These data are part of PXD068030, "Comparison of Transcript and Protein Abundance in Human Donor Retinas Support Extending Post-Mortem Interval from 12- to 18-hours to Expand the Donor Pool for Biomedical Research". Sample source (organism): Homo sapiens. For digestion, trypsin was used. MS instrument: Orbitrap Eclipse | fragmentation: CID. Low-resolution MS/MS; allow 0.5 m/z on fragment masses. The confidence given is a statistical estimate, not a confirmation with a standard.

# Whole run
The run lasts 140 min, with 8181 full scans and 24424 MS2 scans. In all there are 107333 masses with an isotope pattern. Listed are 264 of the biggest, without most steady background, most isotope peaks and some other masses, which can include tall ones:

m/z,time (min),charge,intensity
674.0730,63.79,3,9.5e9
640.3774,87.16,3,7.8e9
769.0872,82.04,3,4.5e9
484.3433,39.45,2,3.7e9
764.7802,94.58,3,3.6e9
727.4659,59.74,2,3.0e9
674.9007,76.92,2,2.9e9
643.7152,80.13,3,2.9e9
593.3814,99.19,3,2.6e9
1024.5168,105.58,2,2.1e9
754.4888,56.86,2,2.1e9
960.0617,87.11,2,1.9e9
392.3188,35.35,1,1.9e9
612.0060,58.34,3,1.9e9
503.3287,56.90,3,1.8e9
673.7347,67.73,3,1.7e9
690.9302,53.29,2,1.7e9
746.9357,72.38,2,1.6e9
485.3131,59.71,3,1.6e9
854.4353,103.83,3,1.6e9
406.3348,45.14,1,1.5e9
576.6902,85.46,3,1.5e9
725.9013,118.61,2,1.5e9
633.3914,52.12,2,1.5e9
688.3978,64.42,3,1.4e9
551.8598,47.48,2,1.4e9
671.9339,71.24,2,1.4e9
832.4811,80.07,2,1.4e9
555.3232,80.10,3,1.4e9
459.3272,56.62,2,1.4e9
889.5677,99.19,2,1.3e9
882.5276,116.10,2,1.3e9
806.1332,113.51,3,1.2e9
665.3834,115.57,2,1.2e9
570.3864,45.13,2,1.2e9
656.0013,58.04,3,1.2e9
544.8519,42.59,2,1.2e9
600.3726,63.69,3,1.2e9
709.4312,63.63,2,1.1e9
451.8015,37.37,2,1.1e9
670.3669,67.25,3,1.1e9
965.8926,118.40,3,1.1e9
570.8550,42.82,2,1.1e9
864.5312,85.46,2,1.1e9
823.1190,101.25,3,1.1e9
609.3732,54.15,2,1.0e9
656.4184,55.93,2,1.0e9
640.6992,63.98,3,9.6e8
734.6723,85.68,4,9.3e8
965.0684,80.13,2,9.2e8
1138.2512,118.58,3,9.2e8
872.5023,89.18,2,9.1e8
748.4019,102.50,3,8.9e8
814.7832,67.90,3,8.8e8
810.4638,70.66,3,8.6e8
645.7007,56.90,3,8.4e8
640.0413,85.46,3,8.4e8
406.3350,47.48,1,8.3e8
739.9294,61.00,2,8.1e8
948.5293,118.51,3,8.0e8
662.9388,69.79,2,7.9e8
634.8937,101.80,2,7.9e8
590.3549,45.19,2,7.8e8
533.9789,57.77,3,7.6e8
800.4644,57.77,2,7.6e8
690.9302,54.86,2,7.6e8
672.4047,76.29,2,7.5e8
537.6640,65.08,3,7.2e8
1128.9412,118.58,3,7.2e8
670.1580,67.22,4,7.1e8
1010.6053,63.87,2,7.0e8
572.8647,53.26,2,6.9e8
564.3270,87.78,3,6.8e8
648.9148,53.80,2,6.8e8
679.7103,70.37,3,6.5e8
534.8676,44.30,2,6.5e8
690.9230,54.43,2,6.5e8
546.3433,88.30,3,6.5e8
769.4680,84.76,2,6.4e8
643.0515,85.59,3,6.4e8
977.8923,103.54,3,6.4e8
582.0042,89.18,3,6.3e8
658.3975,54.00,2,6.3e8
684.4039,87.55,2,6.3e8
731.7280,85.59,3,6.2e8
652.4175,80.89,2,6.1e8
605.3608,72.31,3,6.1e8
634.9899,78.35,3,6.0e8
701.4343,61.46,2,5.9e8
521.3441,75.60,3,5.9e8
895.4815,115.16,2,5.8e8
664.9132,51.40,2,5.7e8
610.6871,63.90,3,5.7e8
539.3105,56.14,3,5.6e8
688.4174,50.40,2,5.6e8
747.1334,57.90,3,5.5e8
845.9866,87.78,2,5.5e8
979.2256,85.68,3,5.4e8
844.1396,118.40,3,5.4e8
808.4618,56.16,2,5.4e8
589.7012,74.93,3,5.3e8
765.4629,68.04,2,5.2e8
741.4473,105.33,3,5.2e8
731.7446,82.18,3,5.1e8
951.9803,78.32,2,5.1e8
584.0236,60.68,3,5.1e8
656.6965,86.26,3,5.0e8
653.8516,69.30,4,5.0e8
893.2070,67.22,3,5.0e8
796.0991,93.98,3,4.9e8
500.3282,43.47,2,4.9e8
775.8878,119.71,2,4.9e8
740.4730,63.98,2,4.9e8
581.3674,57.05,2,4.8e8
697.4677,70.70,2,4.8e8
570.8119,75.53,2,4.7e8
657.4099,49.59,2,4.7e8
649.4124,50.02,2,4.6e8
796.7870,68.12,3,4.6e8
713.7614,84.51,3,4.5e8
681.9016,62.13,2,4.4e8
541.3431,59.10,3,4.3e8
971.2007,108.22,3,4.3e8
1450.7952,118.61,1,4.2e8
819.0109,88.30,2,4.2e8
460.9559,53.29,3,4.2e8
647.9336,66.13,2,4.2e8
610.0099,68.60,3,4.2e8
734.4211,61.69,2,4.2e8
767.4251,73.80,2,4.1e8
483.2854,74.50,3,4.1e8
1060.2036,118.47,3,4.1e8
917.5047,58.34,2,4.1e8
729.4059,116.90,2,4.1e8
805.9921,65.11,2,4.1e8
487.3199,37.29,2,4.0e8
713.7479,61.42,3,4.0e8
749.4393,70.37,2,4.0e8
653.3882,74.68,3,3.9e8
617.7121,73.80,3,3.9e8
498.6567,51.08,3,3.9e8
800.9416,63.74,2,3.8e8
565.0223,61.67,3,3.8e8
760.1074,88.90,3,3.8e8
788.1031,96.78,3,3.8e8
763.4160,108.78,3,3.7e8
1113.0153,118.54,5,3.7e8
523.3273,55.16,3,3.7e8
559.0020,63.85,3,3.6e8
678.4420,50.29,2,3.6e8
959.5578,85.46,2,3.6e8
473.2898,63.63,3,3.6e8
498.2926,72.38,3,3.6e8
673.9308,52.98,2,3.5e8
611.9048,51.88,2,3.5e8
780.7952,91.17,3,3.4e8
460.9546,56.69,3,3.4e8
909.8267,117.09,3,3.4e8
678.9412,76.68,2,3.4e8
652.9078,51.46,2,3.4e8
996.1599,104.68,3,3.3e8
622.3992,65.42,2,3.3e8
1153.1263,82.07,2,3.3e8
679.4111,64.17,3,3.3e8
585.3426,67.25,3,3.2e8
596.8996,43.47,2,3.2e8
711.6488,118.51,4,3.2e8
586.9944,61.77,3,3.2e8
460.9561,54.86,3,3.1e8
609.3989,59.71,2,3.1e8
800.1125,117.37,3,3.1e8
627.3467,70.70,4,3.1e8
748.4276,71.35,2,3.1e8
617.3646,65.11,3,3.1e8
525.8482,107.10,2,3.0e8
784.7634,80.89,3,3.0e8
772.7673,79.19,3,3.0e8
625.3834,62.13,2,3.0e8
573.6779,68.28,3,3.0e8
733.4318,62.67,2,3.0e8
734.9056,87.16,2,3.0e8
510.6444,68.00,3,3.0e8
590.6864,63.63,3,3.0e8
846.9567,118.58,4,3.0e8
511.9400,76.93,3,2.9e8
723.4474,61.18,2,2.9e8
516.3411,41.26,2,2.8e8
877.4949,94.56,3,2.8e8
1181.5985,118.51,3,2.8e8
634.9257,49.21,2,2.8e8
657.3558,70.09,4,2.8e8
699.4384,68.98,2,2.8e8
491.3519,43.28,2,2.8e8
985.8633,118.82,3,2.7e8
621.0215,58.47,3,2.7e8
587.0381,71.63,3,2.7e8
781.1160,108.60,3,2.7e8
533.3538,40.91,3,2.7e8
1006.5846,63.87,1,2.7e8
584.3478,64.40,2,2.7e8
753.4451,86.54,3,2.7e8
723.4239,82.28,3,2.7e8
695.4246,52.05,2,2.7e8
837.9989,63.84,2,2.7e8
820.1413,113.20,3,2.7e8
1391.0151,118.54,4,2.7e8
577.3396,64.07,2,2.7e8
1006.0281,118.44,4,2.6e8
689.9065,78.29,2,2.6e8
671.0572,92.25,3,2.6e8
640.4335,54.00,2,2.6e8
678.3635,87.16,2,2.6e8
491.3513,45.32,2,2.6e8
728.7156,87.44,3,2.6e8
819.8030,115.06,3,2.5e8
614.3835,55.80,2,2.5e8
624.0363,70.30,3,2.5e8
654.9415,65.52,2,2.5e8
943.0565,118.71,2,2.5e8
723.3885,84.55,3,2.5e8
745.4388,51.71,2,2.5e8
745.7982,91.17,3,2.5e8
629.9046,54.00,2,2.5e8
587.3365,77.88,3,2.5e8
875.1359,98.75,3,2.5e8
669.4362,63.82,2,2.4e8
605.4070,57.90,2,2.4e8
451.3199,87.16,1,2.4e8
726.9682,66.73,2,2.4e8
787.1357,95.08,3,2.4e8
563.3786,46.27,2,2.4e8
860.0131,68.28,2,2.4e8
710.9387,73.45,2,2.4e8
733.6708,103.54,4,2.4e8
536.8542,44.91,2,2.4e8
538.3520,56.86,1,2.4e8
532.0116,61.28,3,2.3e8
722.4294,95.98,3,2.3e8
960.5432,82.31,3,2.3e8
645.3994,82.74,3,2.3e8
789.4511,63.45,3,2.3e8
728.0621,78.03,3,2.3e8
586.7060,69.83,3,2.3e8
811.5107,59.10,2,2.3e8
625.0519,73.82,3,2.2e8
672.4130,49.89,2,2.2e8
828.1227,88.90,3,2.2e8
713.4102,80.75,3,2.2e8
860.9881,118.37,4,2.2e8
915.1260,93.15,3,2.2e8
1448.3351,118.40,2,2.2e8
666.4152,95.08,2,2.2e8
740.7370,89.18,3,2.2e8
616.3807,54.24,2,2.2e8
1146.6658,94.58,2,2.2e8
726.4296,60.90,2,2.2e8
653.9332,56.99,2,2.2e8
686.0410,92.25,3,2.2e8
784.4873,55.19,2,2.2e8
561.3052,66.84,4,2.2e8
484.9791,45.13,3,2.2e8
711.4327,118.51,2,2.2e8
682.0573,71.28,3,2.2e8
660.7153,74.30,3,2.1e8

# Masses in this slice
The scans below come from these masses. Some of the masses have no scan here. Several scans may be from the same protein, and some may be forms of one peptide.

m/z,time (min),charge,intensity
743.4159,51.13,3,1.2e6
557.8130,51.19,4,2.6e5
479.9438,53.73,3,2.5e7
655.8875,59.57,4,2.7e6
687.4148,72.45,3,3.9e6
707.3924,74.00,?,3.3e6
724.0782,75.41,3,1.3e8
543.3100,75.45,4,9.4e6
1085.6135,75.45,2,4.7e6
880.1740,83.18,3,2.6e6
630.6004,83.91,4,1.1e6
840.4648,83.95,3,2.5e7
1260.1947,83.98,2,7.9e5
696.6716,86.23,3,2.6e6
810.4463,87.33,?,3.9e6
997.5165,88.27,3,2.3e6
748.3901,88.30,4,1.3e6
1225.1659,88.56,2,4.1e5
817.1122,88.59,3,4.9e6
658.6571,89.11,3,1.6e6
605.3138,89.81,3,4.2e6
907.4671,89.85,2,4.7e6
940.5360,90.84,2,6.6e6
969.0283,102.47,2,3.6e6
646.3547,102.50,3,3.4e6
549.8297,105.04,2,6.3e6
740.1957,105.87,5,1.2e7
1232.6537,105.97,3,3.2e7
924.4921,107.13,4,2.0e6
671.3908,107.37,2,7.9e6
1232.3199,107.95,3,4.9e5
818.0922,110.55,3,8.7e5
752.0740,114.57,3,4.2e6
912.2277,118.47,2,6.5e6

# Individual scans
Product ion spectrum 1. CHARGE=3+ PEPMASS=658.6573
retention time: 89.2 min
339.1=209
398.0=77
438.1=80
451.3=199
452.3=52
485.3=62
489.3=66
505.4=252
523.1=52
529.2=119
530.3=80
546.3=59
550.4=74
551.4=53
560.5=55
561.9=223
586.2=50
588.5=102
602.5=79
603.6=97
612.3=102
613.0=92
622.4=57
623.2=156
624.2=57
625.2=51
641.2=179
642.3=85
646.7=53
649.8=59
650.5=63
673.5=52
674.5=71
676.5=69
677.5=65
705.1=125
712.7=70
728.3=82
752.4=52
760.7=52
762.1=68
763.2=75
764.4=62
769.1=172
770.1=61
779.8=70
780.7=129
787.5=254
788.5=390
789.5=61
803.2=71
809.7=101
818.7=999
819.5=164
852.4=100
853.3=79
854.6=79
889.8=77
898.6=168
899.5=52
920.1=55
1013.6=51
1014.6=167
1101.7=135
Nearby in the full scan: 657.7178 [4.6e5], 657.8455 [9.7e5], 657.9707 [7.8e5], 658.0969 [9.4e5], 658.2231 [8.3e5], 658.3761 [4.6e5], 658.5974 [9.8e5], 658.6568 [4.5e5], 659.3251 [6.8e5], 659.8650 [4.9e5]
Marked peaks: y2 339.1, y3 438.1, y5 623.2, y7 852.4, b3 546.3, b7^2+ 505.4, b8^2+ 561.9, b9^2+ 612.3, b10^2+ 676.5, b11^2+ 705.1, b12^2+ 769.1, b13^2+ 818.7, b14^2+ 898.6, b9-H2O^2+ 603.6, b13-H2O^2+ 809.7, y5 13C 624.2
What it could be:
#1 (tmtpro)-GALMANFLTQGQVC(cam)C(cam) - 90%
From: 4-trimethylaminobutyraldehyde dehydrogenase (ALDH9A1, P49189)

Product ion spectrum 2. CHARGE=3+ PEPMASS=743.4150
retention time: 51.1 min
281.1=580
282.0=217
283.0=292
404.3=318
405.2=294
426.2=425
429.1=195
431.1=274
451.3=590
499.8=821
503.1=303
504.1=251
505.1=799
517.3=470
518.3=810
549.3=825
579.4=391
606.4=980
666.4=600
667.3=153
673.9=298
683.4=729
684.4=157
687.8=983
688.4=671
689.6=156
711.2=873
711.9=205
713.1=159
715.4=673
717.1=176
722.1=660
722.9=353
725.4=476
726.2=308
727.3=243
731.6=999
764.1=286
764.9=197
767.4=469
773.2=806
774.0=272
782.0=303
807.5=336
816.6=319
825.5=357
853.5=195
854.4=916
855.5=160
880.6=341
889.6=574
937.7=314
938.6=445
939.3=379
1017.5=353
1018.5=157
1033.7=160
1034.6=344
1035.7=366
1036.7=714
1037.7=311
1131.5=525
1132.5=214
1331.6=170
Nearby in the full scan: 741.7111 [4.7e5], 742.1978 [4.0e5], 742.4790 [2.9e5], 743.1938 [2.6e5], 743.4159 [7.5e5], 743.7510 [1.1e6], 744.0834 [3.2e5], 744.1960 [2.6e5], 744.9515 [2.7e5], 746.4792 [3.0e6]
Marked peaks: y1 451.3, y2 579.4, y3 666.4, y4 767.4, y5 854.4, y6 1017.5, y7 1131.5, b4 683.4, b6^2+ 426.2, b7^2+ 499.8, b8^2+ 549.3, b9^2+ 606.4, b10^2+ 687.8, b11^2+ 731.6, b12^2+ 782.0, b13^2+ 825.5, b14^2+ 889.6, a3 518.3, y11-NH3^2+ or y11-H2O^2+ 764.9, y3 13C 667.3, b4 13C 684.4, y5 13C 855.5, y6 13C 1018.5, y7 13C 1132.5
What it could be:
#1 (tmtpro)-IAGHPAFVNYSTSQK(tmtpro) - 99%
From: Heterogeneous nuclear ribonucleoprotein L (HNRNPL, P14866)

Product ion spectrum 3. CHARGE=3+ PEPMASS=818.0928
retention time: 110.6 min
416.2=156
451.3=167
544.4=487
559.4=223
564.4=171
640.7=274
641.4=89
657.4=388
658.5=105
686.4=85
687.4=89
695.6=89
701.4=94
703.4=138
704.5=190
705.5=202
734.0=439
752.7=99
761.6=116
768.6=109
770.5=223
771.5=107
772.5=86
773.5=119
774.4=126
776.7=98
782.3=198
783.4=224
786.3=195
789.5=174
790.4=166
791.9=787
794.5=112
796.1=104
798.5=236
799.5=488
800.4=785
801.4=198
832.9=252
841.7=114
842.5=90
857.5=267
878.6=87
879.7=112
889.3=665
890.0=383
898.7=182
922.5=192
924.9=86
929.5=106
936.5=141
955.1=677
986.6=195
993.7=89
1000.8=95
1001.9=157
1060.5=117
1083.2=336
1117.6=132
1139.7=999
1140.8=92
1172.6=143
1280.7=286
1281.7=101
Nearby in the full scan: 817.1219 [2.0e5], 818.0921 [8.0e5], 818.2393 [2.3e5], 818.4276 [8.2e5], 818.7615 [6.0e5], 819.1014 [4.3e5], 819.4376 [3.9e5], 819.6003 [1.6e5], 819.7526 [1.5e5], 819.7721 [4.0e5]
Marked peaks: y3 416.2, y4 544.4, y5 657.4, y6 770.5, y7 857.5, y8 986.6, y9 1172.6, b5 701.4, b7 929.5, b8 1060.5, b9 1117.6, b10 1280.7, b11^2+ 734.0, b12^2+ 798.5, b14^2+ 898.7, b15^2+ 955.1, b17^2+ 1083.2, b18^2+ 1139.7, b12-H2O^2+ 789.5, b13-H2O^2+ 832.9, b9^2+ or a4 559.4, y5 13C 658.5, y6 13C 771.5, b10 13C 1281.7
What it could be:
#1 (tmtpro)-AGGPNLDMGYWESLLQQLR - 99%
From: Splicing factor Cactin (CACTIN, Q8WUQ7)

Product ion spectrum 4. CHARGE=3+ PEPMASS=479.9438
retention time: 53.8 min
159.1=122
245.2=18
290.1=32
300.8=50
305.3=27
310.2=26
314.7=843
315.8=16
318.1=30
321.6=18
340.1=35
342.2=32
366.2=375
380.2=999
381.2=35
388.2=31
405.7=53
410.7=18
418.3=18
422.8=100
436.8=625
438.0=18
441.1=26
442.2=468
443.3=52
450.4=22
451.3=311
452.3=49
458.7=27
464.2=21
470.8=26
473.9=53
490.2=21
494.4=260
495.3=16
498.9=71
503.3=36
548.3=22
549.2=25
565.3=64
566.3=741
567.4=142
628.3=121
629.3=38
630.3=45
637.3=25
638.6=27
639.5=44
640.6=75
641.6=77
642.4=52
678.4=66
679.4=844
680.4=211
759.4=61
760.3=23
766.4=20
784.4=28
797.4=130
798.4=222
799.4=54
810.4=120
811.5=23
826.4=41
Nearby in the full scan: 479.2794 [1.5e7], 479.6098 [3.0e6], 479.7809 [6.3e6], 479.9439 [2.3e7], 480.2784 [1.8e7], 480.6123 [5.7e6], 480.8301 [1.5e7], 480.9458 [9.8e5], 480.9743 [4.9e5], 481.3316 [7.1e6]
Marked peaks: y1 451.3, y3 678.4, y6^2+ 498.9, b1 442.2, b6^2+ 494.4, b1 13C 443.3, y1 13C 452.3
What it could be:
#1 (tmtpro)-HSAC(cam)NLK(tmtpro) - 40%
From: NACHT, LRR and PYD domains-containing protein 13 (NLRP13, Q86W25), if the peptide is right

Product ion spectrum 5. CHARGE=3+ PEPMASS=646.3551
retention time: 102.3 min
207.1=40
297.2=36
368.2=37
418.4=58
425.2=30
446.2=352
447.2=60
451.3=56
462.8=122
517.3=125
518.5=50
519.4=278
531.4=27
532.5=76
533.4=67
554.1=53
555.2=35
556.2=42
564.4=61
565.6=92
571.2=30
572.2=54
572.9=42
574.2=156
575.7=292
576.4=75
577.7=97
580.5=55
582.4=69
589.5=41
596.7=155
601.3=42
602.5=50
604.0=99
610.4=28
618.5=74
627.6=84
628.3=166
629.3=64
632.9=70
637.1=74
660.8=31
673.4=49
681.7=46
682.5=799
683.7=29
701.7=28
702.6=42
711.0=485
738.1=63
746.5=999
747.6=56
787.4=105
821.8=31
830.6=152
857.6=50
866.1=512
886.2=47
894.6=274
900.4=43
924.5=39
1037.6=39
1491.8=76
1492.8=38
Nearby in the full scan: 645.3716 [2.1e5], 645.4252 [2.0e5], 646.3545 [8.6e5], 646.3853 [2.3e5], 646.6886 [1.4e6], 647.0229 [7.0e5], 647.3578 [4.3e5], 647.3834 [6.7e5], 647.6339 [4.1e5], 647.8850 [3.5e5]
Marked peaks: y2 207.1, y5 446.2, y6 517.3, y7 574.2, y9 787.4, y10 900.4, b6 924.5, b6^2+ 462.8, b7 1037.6, b7^2+ 519.4, b8^2+ 575.7, b9^2+ 632.9, b10^2+ 682.5, b11^2+ 711.0, b12 1491.8, b12^2+ 746.5, b14^2+ 830.6, b15^2+ 866.1, b16^2+ 894.6, y7-H2O 556.2, y5 13C 447.2, b12 13C 1492.8
What it could be:
#1 (tmtpro)-SNFSLAILNVGAPAAGM - 90%
From: ATP-dependent 6-phosphofructokinase, liver type (PFKL, P17858)

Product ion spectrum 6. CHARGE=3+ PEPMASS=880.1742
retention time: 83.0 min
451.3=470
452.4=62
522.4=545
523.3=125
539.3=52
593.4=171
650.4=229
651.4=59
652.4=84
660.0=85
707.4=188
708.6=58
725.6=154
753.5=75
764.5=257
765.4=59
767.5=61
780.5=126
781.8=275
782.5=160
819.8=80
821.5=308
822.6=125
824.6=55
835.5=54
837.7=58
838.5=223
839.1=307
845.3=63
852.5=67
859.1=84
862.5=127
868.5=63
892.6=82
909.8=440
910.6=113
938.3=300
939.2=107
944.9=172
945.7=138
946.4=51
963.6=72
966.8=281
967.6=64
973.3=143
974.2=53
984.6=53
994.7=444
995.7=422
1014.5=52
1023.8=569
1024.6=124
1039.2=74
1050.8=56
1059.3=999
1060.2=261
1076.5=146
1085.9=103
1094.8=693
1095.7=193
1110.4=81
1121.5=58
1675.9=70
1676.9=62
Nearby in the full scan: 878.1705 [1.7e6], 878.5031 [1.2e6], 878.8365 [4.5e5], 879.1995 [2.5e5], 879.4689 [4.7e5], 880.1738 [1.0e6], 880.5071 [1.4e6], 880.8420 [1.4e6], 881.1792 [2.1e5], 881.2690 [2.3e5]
Marked peaks: y1 451.3, y2 522.4, y3 593.4, y4 650.4, y5 707.4, y6 764.5, y7 821.5, y8 892.6, y9 963.6, y10 1076.5, b2 539.3, b3 652.4, b4 780.5, b11^2+ 725.6, b12^2+ 781.8, b13 1675.9, b13^2+ 838.5, b15^2+ 909.8, b16^2+ 938.3, b17^2+ 966.8, b19^2+ 1023.8, b20^2+ 1059.3, b21^2+ 1094.8, b5-NH3 862.5, b19-H2O^2+ 1014.5, b21-H2O^2+ or y21^2+ 1085.9, y1 13C 452.4, y2 13C 523.3, y4 13C 651.4, y5 13C 708.6, y7 13C 822.6, b13 13C 1676.9
What it could be:
#1 (tmtpro)-YALQVDPSTGLLIAAGGGGAAK(tmtpro) - 99%
From: Guanine nucleotide-exchange factor SEC12 (PREB, Q9HCU5)

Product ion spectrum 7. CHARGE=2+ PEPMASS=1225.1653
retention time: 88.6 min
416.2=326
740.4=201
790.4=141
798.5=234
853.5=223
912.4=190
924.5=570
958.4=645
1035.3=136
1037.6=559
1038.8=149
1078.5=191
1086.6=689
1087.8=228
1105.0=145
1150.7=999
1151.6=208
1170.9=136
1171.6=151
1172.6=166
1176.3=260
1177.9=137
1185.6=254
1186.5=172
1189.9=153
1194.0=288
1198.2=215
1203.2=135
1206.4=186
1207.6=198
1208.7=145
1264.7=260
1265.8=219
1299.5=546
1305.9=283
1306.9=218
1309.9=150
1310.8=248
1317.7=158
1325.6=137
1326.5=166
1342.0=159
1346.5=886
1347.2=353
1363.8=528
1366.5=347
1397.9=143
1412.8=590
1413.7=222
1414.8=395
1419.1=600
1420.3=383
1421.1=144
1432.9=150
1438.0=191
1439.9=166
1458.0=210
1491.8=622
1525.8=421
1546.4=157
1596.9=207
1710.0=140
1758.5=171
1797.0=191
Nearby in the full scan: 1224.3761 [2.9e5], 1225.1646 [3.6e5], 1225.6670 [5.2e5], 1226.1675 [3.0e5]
Compared with scan 5, this peptide measures about 512.27 Da heavier. Recurring here: that scan's b6, b7 and b12. Moved by the same mass: that scan's y5 to 958.4 (y10 here), y7 to 1086.6 (y12 here), y9 to 1299.5 (y14 here), y10 to 1412.8 (y15 here).
Marked peaks: y4 416.2, y8 790.4, y10 958.4, y12 1086.6, y13 1185.6, y14 1299.5, y15 1412.8, y16 1525.8, y17 1596.9, y18 1710.0, y19 1797.0, b4 740.4, b5 853.5, b6 924.5, b7 1037.6, b8 1150.7, b9 1264.7, b10 1363.8, b12 1491.8, b7 13C 1038.8, y12 13C 1087.8, b8 13C 1151.6, y13 13C 1186.5, b9 13C 1265.8, y15 13C 1413.7
What it could be:
#1 (tmtpro)-SNFSLAILNVGAPAAGMN(deam)AAVR - 95%
From: ATP-dependent 6-phosphofructokinase, liver type (PFKL, P17858)

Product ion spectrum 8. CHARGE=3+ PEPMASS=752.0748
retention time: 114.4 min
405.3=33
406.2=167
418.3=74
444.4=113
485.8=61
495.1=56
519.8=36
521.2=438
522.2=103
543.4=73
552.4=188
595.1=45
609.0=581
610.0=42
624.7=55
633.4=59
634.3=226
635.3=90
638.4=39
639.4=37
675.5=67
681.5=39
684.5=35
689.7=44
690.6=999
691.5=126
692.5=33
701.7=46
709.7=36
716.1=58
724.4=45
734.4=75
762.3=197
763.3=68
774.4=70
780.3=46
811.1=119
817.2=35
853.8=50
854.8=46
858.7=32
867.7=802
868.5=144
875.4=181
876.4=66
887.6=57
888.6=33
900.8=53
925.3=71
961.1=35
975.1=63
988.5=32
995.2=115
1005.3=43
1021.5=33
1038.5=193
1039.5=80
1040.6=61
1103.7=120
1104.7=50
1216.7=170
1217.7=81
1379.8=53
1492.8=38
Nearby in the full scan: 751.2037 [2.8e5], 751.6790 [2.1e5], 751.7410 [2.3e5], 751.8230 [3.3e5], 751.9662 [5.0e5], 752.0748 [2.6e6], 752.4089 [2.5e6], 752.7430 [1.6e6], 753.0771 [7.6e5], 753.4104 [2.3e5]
Marked peaks: y3 406.2, y4 521.2, y5 634.3, y6 762.3, y7 875.4, y8 1038.5, y8^2+ 519.8, y11^2+ 684.5, b1 418.3, b4 774.4, b5 887.6, b5^2+ 444.4, b6 988.5, b7 1103.7, b7^2+ 552.4, b8 1216.7, b8^2+ 609.0, b9 1379.8, b9^2+ 690.6, b10 1492.8, b11^2+ 811.1, b12^2+ 867.7, y8-NH3 1021.5, b9-H2O^2+ 681.5, y4 13C 522.2, y5 13C 635.3, y6 13C 763.3, y7 13C 876.4, b5 13C 888.6, y8 13C 1039.5, b7 13C 1104.7, b8 13C 1217.7
What it could be:
#1 (tmtpro)-LLDQLTDIYLQLDC(cam)AR - 99%
From: Ubiquitin conjugation factor E4 B (UBE4B, O95155)

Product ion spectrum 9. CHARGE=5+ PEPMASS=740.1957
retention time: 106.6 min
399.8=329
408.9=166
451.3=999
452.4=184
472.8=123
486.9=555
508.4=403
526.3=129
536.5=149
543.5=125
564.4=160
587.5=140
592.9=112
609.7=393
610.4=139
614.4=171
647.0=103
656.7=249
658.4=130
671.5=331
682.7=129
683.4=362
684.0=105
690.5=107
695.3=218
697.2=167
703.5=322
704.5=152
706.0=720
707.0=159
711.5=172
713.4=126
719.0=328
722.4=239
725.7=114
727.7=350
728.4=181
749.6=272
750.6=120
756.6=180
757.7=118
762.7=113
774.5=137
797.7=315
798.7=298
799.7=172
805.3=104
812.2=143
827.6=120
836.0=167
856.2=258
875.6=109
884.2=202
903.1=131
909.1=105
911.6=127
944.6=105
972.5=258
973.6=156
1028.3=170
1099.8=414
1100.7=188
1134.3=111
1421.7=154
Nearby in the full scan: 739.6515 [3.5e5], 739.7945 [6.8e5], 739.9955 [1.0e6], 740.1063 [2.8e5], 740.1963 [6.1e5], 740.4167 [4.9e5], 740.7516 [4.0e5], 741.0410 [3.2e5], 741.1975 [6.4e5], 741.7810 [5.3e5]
Marked peaks: y1 451.3, y2 614.4, y3 671.5, y4 728.4, y5 875.6, y6 972.5, y6^2+ 486.9, y7^2+ 543.5, y10^2+ 706.0, y11^2+ 749.6, y13^2+ 856.2, b4 703.5, b6 944.6, b7^2+ 508.4, b12^2+ 797.7, b14^2+ 911.6, b17^2+ 1099.8, b18-H2O^2+ 1134.3, y1 13C 452.4, b4 13C 704.5, y6 13C 973.6
What it could be:
#1 (tmtpro)-VVAELQAGTC(cam)FINNYNVSPVELPFGGYK(tmtpro) picked at isotope +2 - 90%
From: 4-trimethylaminobutyraldehyde dehydrogenase (ALDH9A1, P49189)

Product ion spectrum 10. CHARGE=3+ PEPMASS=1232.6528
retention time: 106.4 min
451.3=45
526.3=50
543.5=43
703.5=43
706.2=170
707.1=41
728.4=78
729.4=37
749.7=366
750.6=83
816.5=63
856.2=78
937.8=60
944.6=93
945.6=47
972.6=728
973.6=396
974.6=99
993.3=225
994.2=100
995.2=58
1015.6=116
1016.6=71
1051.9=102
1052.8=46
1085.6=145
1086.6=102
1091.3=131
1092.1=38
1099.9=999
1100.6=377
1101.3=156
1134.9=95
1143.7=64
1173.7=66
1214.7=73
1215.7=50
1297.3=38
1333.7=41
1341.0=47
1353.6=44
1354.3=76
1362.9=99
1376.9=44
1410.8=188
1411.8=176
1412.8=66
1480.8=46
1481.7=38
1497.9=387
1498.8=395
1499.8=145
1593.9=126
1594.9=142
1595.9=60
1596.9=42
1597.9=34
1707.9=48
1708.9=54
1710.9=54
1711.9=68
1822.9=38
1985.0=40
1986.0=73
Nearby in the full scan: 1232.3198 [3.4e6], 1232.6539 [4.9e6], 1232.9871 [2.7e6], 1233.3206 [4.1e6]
Marked peaks: y1 451.3, y4 728.4, y6 972.6, y7 1085.6, y7^2+ 543.5, y8 1214.7, y10 1410.8, y10^2+ 706.2, y11 1497.9, y11^2+ 749.7, y13 1710.9, y13^2+ 856.2, y14^2+ 937.8, y16^2+ 1051.9, y21^2+ 1341.0, y22^2+ 1376.9, b4 703.5, b5 816.5, b6 944.6, b7 1015.6, b9 1173.7, b10 1333.7, b11 1480.8, b12 1593.9, b14 1822.9, b15 1986.0, b15^2+ 993.3, b18^2+ 1143.7, b22^2+ 1362.9, b17-H2O^2+ 1091.3, b18-H2O^2+ 1134.9, b21-H2O^2+ 1297.3, b17^2+ or y17-H2O^2+ 1099.9, y4 13C 729.4, b6 13C 945.6, y6 13C 973.6, b7 13C 1016.6, y7 13C 1086.6, y8 13C 1215.7, y10 13C 1411.8, b11 13C 1481.7, y11 13C 1498.8, b12 13C 1594.9, y13 13C 1711.9
What it could be:
#1 (tmtpro)-VVAELQAGTC(cam)FIN(deam)NYNVSPVELPFGGYK(tmtpro) - 50%
#2 (tmtpro)-VVAELQAGTC(cam)FINN(deam)YNVSPVELPFGGYK(tmtpro) - 30%
#3 (tmtpro)-VVAELQAGTC(cam)FINNYN(deam)VSPVELPFGGYK(tmtpro) - 5%
#4 (tmtpro)-VVAELQAGTC(cam)FINNYNVSPVELPFGGYK(tmtpro) picked at isotope +1 - 5%
From: 4-trimethylaminobutyraldehyde dehydrogenase (ALDH9A1, P49189)

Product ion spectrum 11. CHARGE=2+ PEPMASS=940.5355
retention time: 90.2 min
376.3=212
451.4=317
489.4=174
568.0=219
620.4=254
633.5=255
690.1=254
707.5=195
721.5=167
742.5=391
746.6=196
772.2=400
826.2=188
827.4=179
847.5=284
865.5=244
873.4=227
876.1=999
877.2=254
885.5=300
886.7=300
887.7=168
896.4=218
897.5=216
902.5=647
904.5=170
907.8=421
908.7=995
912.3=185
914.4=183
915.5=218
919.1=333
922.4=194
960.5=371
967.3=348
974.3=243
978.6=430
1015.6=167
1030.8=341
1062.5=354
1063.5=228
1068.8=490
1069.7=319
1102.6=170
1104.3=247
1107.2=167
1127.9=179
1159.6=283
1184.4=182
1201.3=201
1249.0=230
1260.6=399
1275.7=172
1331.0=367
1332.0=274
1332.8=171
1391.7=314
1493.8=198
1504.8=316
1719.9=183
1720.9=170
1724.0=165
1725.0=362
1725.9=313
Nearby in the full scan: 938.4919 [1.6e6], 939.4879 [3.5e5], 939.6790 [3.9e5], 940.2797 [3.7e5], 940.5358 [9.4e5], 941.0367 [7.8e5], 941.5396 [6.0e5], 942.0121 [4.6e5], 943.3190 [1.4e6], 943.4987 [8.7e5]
Marked peaks: y8 902.5, y9 1015.6, y10 1102.6, y11 1159.6, y12 1260.6, y13 1391.7, y14 1504.8, b1 376.3, b2 489.4, b3 620.4, b4 721.5, b6 865.5, b7 978.6, b12 1493.8, y8-NH3 885.5, b6-H2O 847.5, b7-H2O 960.5
What it could be:
#1 (tmtpro)-ALMTGSLPGFVDVIR - 99%
From: GPI ethanolamine phosphate transferase 2, catalytic subunit (PIGG, Q5H8A4)

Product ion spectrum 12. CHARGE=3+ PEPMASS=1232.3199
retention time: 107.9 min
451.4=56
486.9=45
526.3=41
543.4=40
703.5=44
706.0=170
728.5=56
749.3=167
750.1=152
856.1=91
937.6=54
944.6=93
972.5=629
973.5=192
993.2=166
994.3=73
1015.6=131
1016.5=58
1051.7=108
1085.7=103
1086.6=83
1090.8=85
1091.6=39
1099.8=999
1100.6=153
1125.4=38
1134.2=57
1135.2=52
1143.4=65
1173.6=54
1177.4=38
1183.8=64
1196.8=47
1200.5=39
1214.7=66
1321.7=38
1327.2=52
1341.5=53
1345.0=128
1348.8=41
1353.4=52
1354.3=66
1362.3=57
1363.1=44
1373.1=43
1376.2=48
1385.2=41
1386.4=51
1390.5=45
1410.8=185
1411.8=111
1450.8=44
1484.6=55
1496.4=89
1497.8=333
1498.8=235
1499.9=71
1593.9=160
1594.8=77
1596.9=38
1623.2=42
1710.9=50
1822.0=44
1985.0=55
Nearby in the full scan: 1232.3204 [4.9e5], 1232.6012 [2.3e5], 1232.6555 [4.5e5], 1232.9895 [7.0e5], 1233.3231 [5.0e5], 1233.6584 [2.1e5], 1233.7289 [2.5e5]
Marked peaks: y1 451.4, y4 728.5, y6 972.5, y6^2+ 486.9, y7 1085.7, y7^2+ 543.4, y8 1214.7, y10 1410.8, y10^2+ 706.0, y11 1497.8, y11^2+ 749.3, y13 1710.9, y13^2+ 856.1, y14^2+ 937.6, y16^2+ 1051.7, y22^2+ 1376.2, b4 703.5, b6 944.6, b7 1015.6, b9 1173.6, b12 1593.9, b14 1822.0, b15 1985.0, b15^2+ 993.2, b17^2+ 1099.8, b22^2+ 1362.3, b17-H2O^2+ 1090.8, b18-H2O^2+ 1134.2, b22-H2O^2+ 1353.4, y6 13C 973.5, b7 13C 1016.5, y7 13C 1086.6, y10 13C 1411.8, y11 13C 1498.8, b12 13C 1594.8
What it could be:
#1 (tmtpro)-VVAELQAGTC(cam)FINNYNVSPVELPFGGYK(tmtpro) - 99%
From: 4-trimethylaminobutyraldehyde dehydrogenase (ALDH9A1, P49189)

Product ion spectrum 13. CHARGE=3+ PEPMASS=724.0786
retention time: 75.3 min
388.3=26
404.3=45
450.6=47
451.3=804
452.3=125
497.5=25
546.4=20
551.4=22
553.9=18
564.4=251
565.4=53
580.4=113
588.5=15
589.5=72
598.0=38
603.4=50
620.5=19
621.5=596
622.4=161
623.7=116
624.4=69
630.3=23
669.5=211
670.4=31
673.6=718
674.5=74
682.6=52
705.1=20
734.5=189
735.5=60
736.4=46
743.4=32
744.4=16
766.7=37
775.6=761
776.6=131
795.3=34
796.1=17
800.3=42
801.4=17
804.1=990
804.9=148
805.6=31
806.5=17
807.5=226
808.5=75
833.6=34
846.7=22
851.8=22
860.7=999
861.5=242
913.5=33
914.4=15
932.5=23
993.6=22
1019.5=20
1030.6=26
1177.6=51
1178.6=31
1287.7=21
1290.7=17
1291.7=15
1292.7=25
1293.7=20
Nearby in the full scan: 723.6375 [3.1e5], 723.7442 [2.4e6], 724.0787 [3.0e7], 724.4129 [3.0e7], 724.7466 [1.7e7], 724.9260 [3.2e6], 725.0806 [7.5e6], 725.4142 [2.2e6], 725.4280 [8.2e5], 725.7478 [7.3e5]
Marked peaks: y1 451.3, y2 564.4, y3 621.5, y4 734.5, y5 833.6, y6 993.6, y6^2+ 497.5, y10^2+ 682.6, b1 404.3, b2 551.4, b4 736.4, b5 807.5, b7 1019.5, b9 1177.6, b9^2+ 589.5, b10^2+ 669.5, b12^2+ 775.6, b13^2+ 804.1, b14^2+ 860.7, y3-H2O 603.4, y10-H2O^2+ 673.6, b9-H2O^2+ 580.4, y1 13C 452.3, y2 13C 565.4, y4 13C 735.5, b5 13C 808.5, b9 13C 1178.6
What it could be:
#1 (tmtpro)-VFANAPDSAC(cam)VIGLK(tmtpro) - 99%
From: ATP-dependent 6-phosphofructokinase, liver type (PFKL, P17858)

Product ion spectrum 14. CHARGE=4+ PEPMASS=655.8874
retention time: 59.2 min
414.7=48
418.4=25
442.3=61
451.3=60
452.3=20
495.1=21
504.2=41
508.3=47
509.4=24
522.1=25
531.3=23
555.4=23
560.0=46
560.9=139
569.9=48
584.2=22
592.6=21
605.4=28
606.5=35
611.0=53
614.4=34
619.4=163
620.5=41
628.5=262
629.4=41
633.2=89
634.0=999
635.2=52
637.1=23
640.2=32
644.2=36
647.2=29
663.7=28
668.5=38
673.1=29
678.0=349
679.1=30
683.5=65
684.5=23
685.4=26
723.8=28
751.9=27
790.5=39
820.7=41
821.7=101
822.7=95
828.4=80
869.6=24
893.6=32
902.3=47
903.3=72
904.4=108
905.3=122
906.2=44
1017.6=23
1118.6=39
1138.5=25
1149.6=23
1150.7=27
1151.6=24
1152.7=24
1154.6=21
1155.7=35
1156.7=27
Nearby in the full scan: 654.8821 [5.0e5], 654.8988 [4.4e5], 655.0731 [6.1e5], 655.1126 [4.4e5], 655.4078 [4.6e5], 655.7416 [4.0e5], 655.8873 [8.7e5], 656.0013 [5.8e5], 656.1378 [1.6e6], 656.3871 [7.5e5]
Marked peaks: y1 451.3, y7^2+ 634.0, b1 418.4, b5 790.5, b6 904.4, b7 1017.6, b8 1118.6, b9^2+ 628.5, b10^2+ 678.0, b9-H2O^2+ 619.4, y1 13C 452.3
What it could be:
#1 (tmtpro)-IGSLDNITHVPGGGN(deam)K(tmtpro)K(tmtpro) - 95%
From: Microtubule-associated protein tau (MAPT, P10636)

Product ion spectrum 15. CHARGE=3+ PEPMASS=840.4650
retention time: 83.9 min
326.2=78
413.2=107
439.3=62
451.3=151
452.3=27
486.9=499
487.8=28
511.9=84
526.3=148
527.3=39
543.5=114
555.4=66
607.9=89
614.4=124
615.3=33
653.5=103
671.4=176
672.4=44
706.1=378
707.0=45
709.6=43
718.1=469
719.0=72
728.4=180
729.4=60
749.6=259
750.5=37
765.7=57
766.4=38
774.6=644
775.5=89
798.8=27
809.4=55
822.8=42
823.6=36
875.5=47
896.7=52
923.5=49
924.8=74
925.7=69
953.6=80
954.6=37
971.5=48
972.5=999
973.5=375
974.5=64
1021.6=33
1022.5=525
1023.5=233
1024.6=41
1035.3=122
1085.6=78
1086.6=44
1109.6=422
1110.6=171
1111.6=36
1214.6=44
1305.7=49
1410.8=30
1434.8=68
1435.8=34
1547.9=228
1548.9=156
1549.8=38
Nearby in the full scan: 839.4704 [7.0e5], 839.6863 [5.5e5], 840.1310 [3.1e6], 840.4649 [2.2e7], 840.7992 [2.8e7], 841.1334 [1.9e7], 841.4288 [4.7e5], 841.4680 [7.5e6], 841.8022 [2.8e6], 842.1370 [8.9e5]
Relative to scan 12, the neutral mass is about 1175.56 Da lighter. Shared peaks include scan 12's y6, y6^2+, y7, y7^2+, y8, y10, y10^2+ and y11^2+. Moved by the same mass, divided by the ion's charge: scan 12's b15 to 809.4 (b4 here), b17^2+ to 511.9 (b6^2+ here), b22^2+ to 774.6 (b11^2+ here).
Marked peaks: y1 451.3, y2 614.4, y3 671.4, y4 728.4, y5 875.5, y6 972.5, y6^2+ 486.9, y7 1085.6, y7^2+ 543.5, y8 1214.6, y8^2+ 607.9, y10 1410.8, y10^2+ 706.1, y11^2+ 749.6, b4 809.4, b5 923.5, b6 1022.5, b6^2+ 511.9, b7 1109.6, b9 1305.7, b9^2+ 653.5, b10 1434.8, b10^2+ 718.1, b11 1547.9, b11^2+ 774.6, b13^2+ 896.7, b15^2+ 953.6, b16^2+ 1035.3, y1 13C 452.3, y2 13C 615.3, y3 13C 672.4, y4 13C 729.4, y6 13C 973.5, b6 13C 1023.5, y7 13C 1086.6, b7 13C 1110.6, b10 13C 1435.8, b11 13C 1548.9
What it could be:
#1 (tmtpro)-INNYNVSPVELPFGGYK(tmtpro) - 99%
From: 4-trimethylaminobutyraldehyde dehydrogenase (ALDH9A1, P49189)

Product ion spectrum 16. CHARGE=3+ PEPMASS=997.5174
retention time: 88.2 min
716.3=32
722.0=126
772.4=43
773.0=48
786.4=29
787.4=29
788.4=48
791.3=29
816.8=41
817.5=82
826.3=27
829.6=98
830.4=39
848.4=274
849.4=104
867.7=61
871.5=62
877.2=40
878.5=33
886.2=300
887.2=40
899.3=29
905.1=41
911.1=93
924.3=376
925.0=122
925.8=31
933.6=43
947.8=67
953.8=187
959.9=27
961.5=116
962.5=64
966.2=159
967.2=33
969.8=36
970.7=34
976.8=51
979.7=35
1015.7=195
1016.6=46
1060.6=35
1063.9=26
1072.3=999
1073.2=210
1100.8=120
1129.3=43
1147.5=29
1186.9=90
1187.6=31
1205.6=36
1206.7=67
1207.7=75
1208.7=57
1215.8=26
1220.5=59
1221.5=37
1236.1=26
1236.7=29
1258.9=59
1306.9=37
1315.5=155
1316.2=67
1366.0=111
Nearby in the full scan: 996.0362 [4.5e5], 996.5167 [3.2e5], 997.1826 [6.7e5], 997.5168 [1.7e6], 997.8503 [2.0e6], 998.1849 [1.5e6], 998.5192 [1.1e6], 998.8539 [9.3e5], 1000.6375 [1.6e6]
Marked peaks: y9 791.3, y10 848.4, y11 961.5, y12 1060.6, y13 1220.5, b11^2+ 722.0, b13^2+ 829.6, b14^2+ 886.2, b15^2+ 966.2, b16^2+ 1015.7, b17^2+ 1072.3, b18^2+ 1100.8, b20^2+ 1186.9, b23^2+ 1315.5, b24^2+ 1366.0, y8-H2O 716.3, y10 13C 849.4, y11 13C 962.5, y13 13C 1221.5
What it could be:
#1 (tmtpro)-AAAYNLVQHGITNLC(cam)VIGGDGSLTGAN - 99%
From: ATP-dependent 6-phosphofructokinase, liver type (PFKL, P17858)

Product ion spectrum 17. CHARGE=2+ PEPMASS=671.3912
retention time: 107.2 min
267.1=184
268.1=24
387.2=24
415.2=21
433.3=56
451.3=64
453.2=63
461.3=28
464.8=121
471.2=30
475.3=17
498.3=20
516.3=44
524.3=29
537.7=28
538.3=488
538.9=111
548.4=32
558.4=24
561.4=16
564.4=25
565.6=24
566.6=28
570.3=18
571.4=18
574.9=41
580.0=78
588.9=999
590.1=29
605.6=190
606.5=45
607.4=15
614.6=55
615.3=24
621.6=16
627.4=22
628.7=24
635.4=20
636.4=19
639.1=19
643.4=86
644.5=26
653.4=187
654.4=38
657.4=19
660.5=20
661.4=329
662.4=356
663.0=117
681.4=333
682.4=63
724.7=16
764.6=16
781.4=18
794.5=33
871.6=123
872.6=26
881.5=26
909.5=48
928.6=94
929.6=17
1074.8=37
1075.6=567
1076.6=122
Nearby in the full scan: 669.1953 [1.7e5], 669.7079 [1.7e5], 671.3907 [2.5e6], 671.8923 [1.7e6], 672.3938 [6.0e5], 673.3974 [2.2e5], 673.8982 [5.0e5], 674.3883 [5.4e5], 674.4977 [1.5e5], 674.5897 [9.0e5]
Marked peaks: y2 267.1, y4 471.2, y6 681.4, y7 794.5, y8 881.5, b2 461.3, b3 548.4, b4 661.4, b6 871.6, b7 928.6, b8 1075.6, y4-H2O 453.2, b4-H2O 643.4, a2 433.3, prec-H2O^2+ 662.4, b4-H2O 13C 644.5, y6 13C 682.4, b6 13C 872.6, b7 13C 929.6, b8 13C 1076.6
What it could be:
#1 (tmtpro)-GVSLPLGFTF - 99%
From: Hexokinase-2 (HK2, P52789)

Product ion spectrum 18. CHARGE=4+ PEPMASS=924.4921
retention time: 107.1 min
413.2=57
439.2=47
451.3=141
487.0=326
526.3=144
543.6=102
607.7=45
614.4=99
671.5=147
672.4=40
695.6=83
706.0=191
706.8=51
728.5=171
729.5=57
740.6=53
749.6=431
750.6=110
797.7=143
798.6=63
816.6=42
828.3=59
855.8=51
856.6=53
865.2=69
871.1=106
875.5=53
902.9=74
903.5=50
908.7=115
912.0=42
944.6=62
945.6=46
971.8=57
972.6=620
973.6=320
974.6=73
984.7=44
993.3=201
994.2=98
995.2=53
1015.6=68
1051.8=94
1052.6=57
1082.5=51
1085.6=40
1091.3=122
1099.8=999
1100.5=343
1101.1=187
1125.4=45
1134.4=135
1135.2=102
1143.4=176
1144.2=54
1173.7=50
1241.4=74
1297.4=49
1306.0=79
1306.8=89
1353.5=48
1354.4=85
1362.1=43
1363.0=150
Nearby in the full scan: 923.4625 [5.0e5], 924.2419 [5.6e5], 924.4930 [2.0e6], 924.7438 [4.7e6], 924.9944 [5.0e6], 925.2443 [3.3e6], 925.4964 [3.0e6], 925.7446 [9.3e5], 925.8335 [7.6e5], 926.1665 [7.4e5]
Same neutral mass as scan 12, in a different charge state. The peaks in common include scan 12's y4, y6, y6^2+, y7, y7^2+, y10^2+, y11^2+ and y16^2+.
Marked peaks: y1 451.3, y2 614.4, y3 671.5, y4 728.5, y5 875.5, y6 972.6, y6^2+ 487.0, y7 1085.6, y7^2+ 543.6, y10^2+ 706.0, y11^2+ 749.6, y16^2+ 1051.8, b5 816.6, b6 944.6, b7 1015.6, b9 1173.7, b12^2+ 797.7, b15^2+ 993.3, b17^2+ 1099.8, b18^2+ 1143.4, b18-H2O^2+ 1134.4, y3 13C 672.4, y4 13C 729.5, b6 13C 945.6, y6 13C 973.6
What it could be:
#1 (tmtpro)-VVAELQAGTC(cam)FINNYNVSPVELPFGGYK(tmtpro) - 99%
From: 4-trimethylaminobutyraldehyde dehydrogenase (ALDH9A1, P49189)

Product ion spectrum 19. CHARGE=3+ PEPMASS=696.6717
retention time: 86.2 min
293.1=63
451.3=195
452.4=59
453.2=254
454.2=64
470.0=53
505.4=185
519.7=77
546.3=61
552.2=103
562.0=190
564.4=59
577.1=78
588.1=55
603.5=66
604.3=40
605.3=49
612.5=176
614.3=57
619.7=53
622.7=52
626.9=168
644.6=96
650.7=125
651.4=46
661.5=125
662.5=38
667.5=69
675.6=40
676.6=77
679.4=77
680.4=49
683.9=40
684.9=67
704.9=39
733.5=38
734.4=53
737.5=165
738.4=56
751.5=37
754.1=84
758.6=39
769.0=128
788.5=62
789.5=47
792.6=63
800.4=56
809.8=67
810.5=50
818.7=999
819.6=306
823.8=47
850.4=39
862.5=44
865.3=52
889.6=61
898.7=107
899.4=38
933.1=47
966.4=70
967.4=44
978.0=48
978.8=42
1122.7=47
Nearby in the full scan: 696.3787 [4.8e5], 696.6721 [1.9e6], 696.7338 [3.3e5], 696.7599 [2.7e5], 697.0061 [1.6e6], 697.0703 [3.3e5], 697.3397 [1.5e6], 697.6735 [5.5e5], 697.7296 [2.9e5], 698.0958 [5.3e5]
Relative to scan 1, this peptide measures about 114.04 Da heavier. The peaks in common include scan 1's b3, b7^2+, b8^2+, b9^2+, b12^2+, b13^2+ and b14^2+. Shifted by that mass: that scan's y2 to 453.2 (y3 here), y3 to 552.2 (y4 here), y5 to 737.5 (y6 here), y7 to 966.4 (y8 here).
Marked peaks: y2 293.1, y3 453.2, y4 552.2, y6 737.5, y7 865.3, y8 966.4, b3 546.3, b6 862.5, b7^2+ 505.4, b8 1122.7, b8^2+ 562.0, b9^2+ 612.5, b12^2+ 769.0, b13^2+ 818.7, b14^2+ 898.7, y3 13C 454.2, y6 13C 738.4, y8 13C 967.4
What it could be:
#1 (tmtpro)-GALMANFLTQGQVC(cam)C(cam)N - 90%
From: 4-trimethylaminobutyraldehyde dehydrogenase (ALDH9A1, P49189)

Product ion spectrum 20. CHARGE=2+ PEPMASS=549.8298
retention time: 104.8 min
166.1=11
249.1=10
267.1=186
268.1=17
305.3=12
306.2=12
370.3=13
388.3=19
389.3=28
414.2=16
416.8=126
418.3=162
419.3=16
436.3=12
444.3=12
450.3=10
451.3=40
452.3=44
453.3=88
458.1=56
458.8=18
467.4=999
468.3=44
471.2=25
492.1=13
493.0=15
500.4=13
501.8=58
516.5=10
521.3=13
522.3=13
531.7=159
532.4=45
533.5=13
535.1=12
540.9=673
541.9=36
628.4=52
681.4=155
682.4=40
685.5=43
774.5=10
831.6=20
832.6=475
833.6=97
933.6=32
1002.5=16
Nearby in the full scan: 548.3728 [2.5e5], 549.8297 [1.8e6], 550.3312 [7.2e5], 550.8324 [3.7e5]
Against scan 17, this peptide measures about 243.12 Da lighter. The peaks in common include scan 17's y2, y4 and y6. Moved by the same mass: scan 17's b4 to 418.3 (b1 here), b6 to 628.4 (b3 here), b7 to 685.5 (b4 here), b8 to 832.6 (b5 here).
Marked peaks: y1 166.1, y2 267.1, y3 414.2, y4 471.2, y6 681.4, b1 418.3, b3 628.4, b4 685.5, b5 832.6, b6 933.6, y4-H2O 453.3, prec-H2O^2+ 540.9, b1 13C 419.3, y6 13C 682.4, b5 13C 833.6
What it could be:
#1 (tmtpro)-LPLGFTF - 98%
From: Hexokinase-2 (HK2, P52789) (or a close relative)

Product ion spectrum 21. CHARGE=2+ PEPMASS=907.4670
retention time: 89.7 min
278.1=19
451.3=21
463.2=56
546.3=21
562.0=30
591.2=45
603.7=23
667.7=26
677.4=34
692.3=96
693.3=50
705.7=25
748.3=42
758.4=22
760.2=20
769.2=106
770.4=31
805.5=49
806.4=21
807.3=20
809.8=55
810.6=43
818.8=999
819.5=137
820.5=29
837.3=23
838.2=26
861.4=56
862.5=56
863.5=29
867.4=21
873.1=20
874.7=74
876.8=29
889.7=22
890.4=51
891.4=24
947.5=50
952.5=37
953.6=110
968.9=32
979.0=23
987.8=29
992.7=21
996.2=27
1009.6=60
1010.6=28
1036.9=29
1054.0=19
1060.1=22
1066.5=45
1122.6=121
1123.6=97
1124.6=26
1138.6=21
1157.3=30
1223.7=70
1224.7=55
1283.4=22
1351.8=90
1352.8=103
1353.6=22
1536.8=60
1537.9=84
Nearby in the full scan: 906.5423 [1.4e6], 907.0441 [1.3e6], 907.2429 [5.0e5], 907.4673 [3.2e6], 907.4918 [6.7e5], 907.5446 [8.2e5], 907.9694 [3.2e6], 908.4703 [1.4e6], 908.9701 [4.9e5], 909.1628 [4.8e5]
Relative to scan 1, this peptide measures about 160.03 Da lighter. The peaks in common include that scan's b3. Shifted by that mass: scan 1's y3 to 278.1 (y2 here), y5 to 463.2 (y4 here), y7 to 692.3 (y6 here).
Marked peaks: y2 278.1, y4 463.2, y5 591.2, y6 692.3, y7 805.5, y8 952.5, y9 1066.5, b3 546.3, b4 677.4, b5 748.3, b6 862.5, b7 1009.6, b8 1122.6, b9 1223.7, b10 1351.8, b12 1536.8, y6 13C 693.3, y7 13C 806.4, b6 13C 863.5, b7 13C 1010.6, b8 13C 1123.6, b9 13C 1224.7
What it could be:
#1 (tmtpro)-GALMANFLTQGQVC(cam) - 99%
From: 4-trimethylaminobutyraldehyde dehydrogenase (ALDH9A1, P49189)

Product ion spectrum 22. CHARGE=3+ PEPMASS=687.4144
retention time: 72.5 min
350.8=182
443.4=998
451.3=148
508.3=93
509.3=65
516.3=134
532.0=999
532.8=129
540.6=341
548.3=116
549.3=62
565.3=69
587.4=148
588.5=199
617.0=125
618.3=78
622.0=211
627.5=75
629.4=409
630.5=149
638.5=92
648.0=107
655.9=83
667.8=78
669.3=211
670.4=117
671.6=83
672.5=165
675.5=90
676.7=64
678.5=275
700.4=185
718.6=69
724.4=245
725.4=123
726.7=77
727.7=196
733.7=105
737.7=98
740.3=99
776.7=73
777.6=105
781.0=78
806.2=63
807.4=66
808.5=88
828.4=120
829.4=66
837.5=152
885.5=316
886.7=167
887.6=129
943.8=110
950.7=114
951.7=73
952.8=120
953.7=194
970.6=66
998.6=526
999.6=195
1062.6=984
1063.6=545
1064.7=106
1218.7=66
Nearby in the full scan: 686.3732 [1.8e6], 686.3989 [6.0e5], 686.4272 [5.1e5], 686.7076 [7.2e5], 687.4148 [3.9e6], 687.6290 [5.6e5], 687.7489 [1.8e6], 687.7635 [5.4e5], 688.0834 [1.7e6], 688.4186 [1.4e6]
Marked peaks: y5 587.4, y6 724.4, y7 837.5, y9 1062.6, y9^2+ 532.0, y10^2+ 588.5, y11^2+ 617.0, b3 516.3, b4 629.4, b5 700.4, b7 885.5, b7^2+ 443.4, b8 998.6, b9^2+ 548.3, b11^2+ 669.3, b12^2+ 737.7, b13^2+ 781.0, b16^2+ 943.8, b6 or b14-H2O^2+ 828.4, b4 13C 630.5, y6 13C 725.4, b7 13C 886.7, b8 13C 999.6, y9 13C 1063.6
What it could be:
#1 (tmtpro)-GPGLAQGLPQLHSLVLR - 99%
From: Leucine-rich repeat-containing protein 47 (LRRC47, Q8N1G4)

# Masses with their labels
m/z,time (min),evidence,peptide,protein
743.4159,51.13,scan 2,(tmtpro)-IAGHPAFVNYSTSQK(tmtpro),HNRNPL
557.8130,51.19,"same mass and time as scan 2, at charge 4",(tmtpro)-IAGHPAFVNYSTSQK(tmtpro),HNRNPL
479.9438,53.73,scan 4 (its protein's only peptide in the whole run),(tmtpro)-HSAC(cam)NLK(tmtpro) (only a guess),"NLRP13, if the peptide is right (rests on one peptide)"
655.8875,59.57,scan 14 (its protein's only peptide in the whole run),(tmtpro)-IGSLDNITHVPGGGN(deam)K(tmtpro)K(tmtpro),MAPT (rests on one peptide)
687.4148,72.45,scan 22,(tmtpro)-GPGLAQGLPQLHSLVLR,LRRC47
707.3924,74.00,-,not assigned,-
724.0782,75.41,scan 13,(tmtpro)-VFANAPDSAC(cam)VIGLK(tmtpro),PFKL
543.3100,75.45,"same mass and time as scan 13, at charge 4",(tmtpro)-VFANAPDSAC(cam)VIGLK(tmtpro),PFKL
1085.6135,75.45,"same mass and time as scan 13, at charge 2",(tmtpro)-VFANAPDSAC(cam)VIGLK(tmtpro),PFKL
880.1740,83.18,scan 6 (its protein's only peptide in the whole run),(tmtpro)-YALQVDPSTGLLIAAGGGGAAK(tmtpro),PREB (rests on one peptide)
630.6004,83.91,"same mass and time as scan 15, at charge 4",(tmtpro)-INNYNVSPVELPFGGYK(tmtpro),ALDH9A1
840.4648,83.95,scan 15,(tmtpro)-INNYNVSPVELPFGGYK(tmtpro),ALDH9A1
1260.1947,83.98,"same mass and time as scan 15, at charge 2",(tmtpro)-INNYNVSPVELPFGGYK(tmtpro),ALDH9A1
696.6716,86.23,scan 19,(tmtpro)-GALMANFLTQGQVC(cam)C(cam)N,ALDH9A1
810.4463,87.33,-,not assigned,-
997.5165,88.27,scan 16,(tmtpro)-AAAYNLVQHGITNLC(cam)VIGGDGSLTGAN,PFKL
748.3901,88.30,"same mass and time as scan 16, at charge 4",(tmtpro)-AAAYNLVQHGITNLC(cam)VIGGDGSLTGAN,PFKL
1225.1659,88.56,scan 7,(tmtpro)-SNFSLAILNVGAPAAGMN(deam)AAVR,PFKL
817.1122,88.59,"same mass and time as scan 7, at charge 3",(tmtpro)-SNFSLAILNVGAPAAGMN(deam)AAVR,PFKL
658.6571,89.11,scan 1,(tmtpro)-GALMANFLTQGQVC(cam)C(cam),ALDH9A1
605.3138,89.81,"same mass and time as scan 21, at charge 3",(tmtpro)-GALMANFLTQGQVC(cam),ALDH9A1
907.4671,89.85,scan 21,(tmtpro)-GALMANFLTQGQVC(cam),ALDH9A1
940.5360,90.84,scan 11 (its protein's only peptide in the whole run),(tmtpro)-ALMTGSLPGFVDVIR,PIGG (rests on one peptide)
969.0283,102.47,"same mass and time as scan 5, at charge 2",(tmtpro)-SNFSLAILNVGAPAAGM,PFKL
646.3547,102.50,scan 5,(tmtpro)-SNFSLAILNVGAPAAGM,PFKL
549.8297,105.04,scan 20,(tmtpro)-LPLGFTF,HK2 (or a close relative)
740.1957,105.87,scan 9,(tmtpro)-VVAELQAGTC(cam)FINNYNVSPVELPFGGYK(tmtpro) picked at isotope +2,ALDH9A1
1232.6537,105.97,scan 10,(tmtpro)-VVAELQAGTC(cam)FIN(deam)NYNVSPVELPFGGYK(tmtpro) (modification uncertain),ALDH9A1
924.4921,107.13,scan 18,(tmtpro)-VVAELQAGTC(cam)FINNYNVSPVELPFGGYK(tmtpro),ALDH9A1
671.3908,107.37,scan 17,(tmtpro)-GVSLPLGFTF,HK2
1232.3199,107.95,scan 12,(tmtpro)-VVAELQAGTC(cam)FINNYNVSPVELPFGGYK(tmtpro),ALDH9A1
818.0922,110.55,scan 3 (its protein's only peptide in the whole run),(tmtpro)-AGGPNLDMGYWESLLQQLR,CACTIN (rests on one peptide)
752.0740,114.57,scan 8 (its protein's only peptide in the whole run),(tmtpro)-LLDQLTDIYLQLDC(cam)AR,UBE4B (rests on one peptide)
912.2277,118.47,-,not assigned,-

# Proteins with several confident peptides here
- Scans 1, 9, 10, 12, 15, 18, 19 and 21: 5 peptides of 4-trimethylaminobutyraldehyde dehydrogenase (ALDH9A1, P49189). These scans cover residues 275-290 and 434-461 of its 494 residues.
- Scans 5, 7, 13 and 16: 4 peptides of ATP-dependent 6-phosphofructokinase, liver type (PFKL, P17858). These scans cover residues 100-126, 398-419 and 699-713 of its 780 residues.
- Scans 17 and 20: 2 peptides of Hexokinase-2 (HK2, P52789). These scans cover residues 148-154 and 593-602 of its 917 residues. 1 of the peptides could also come from a close relative.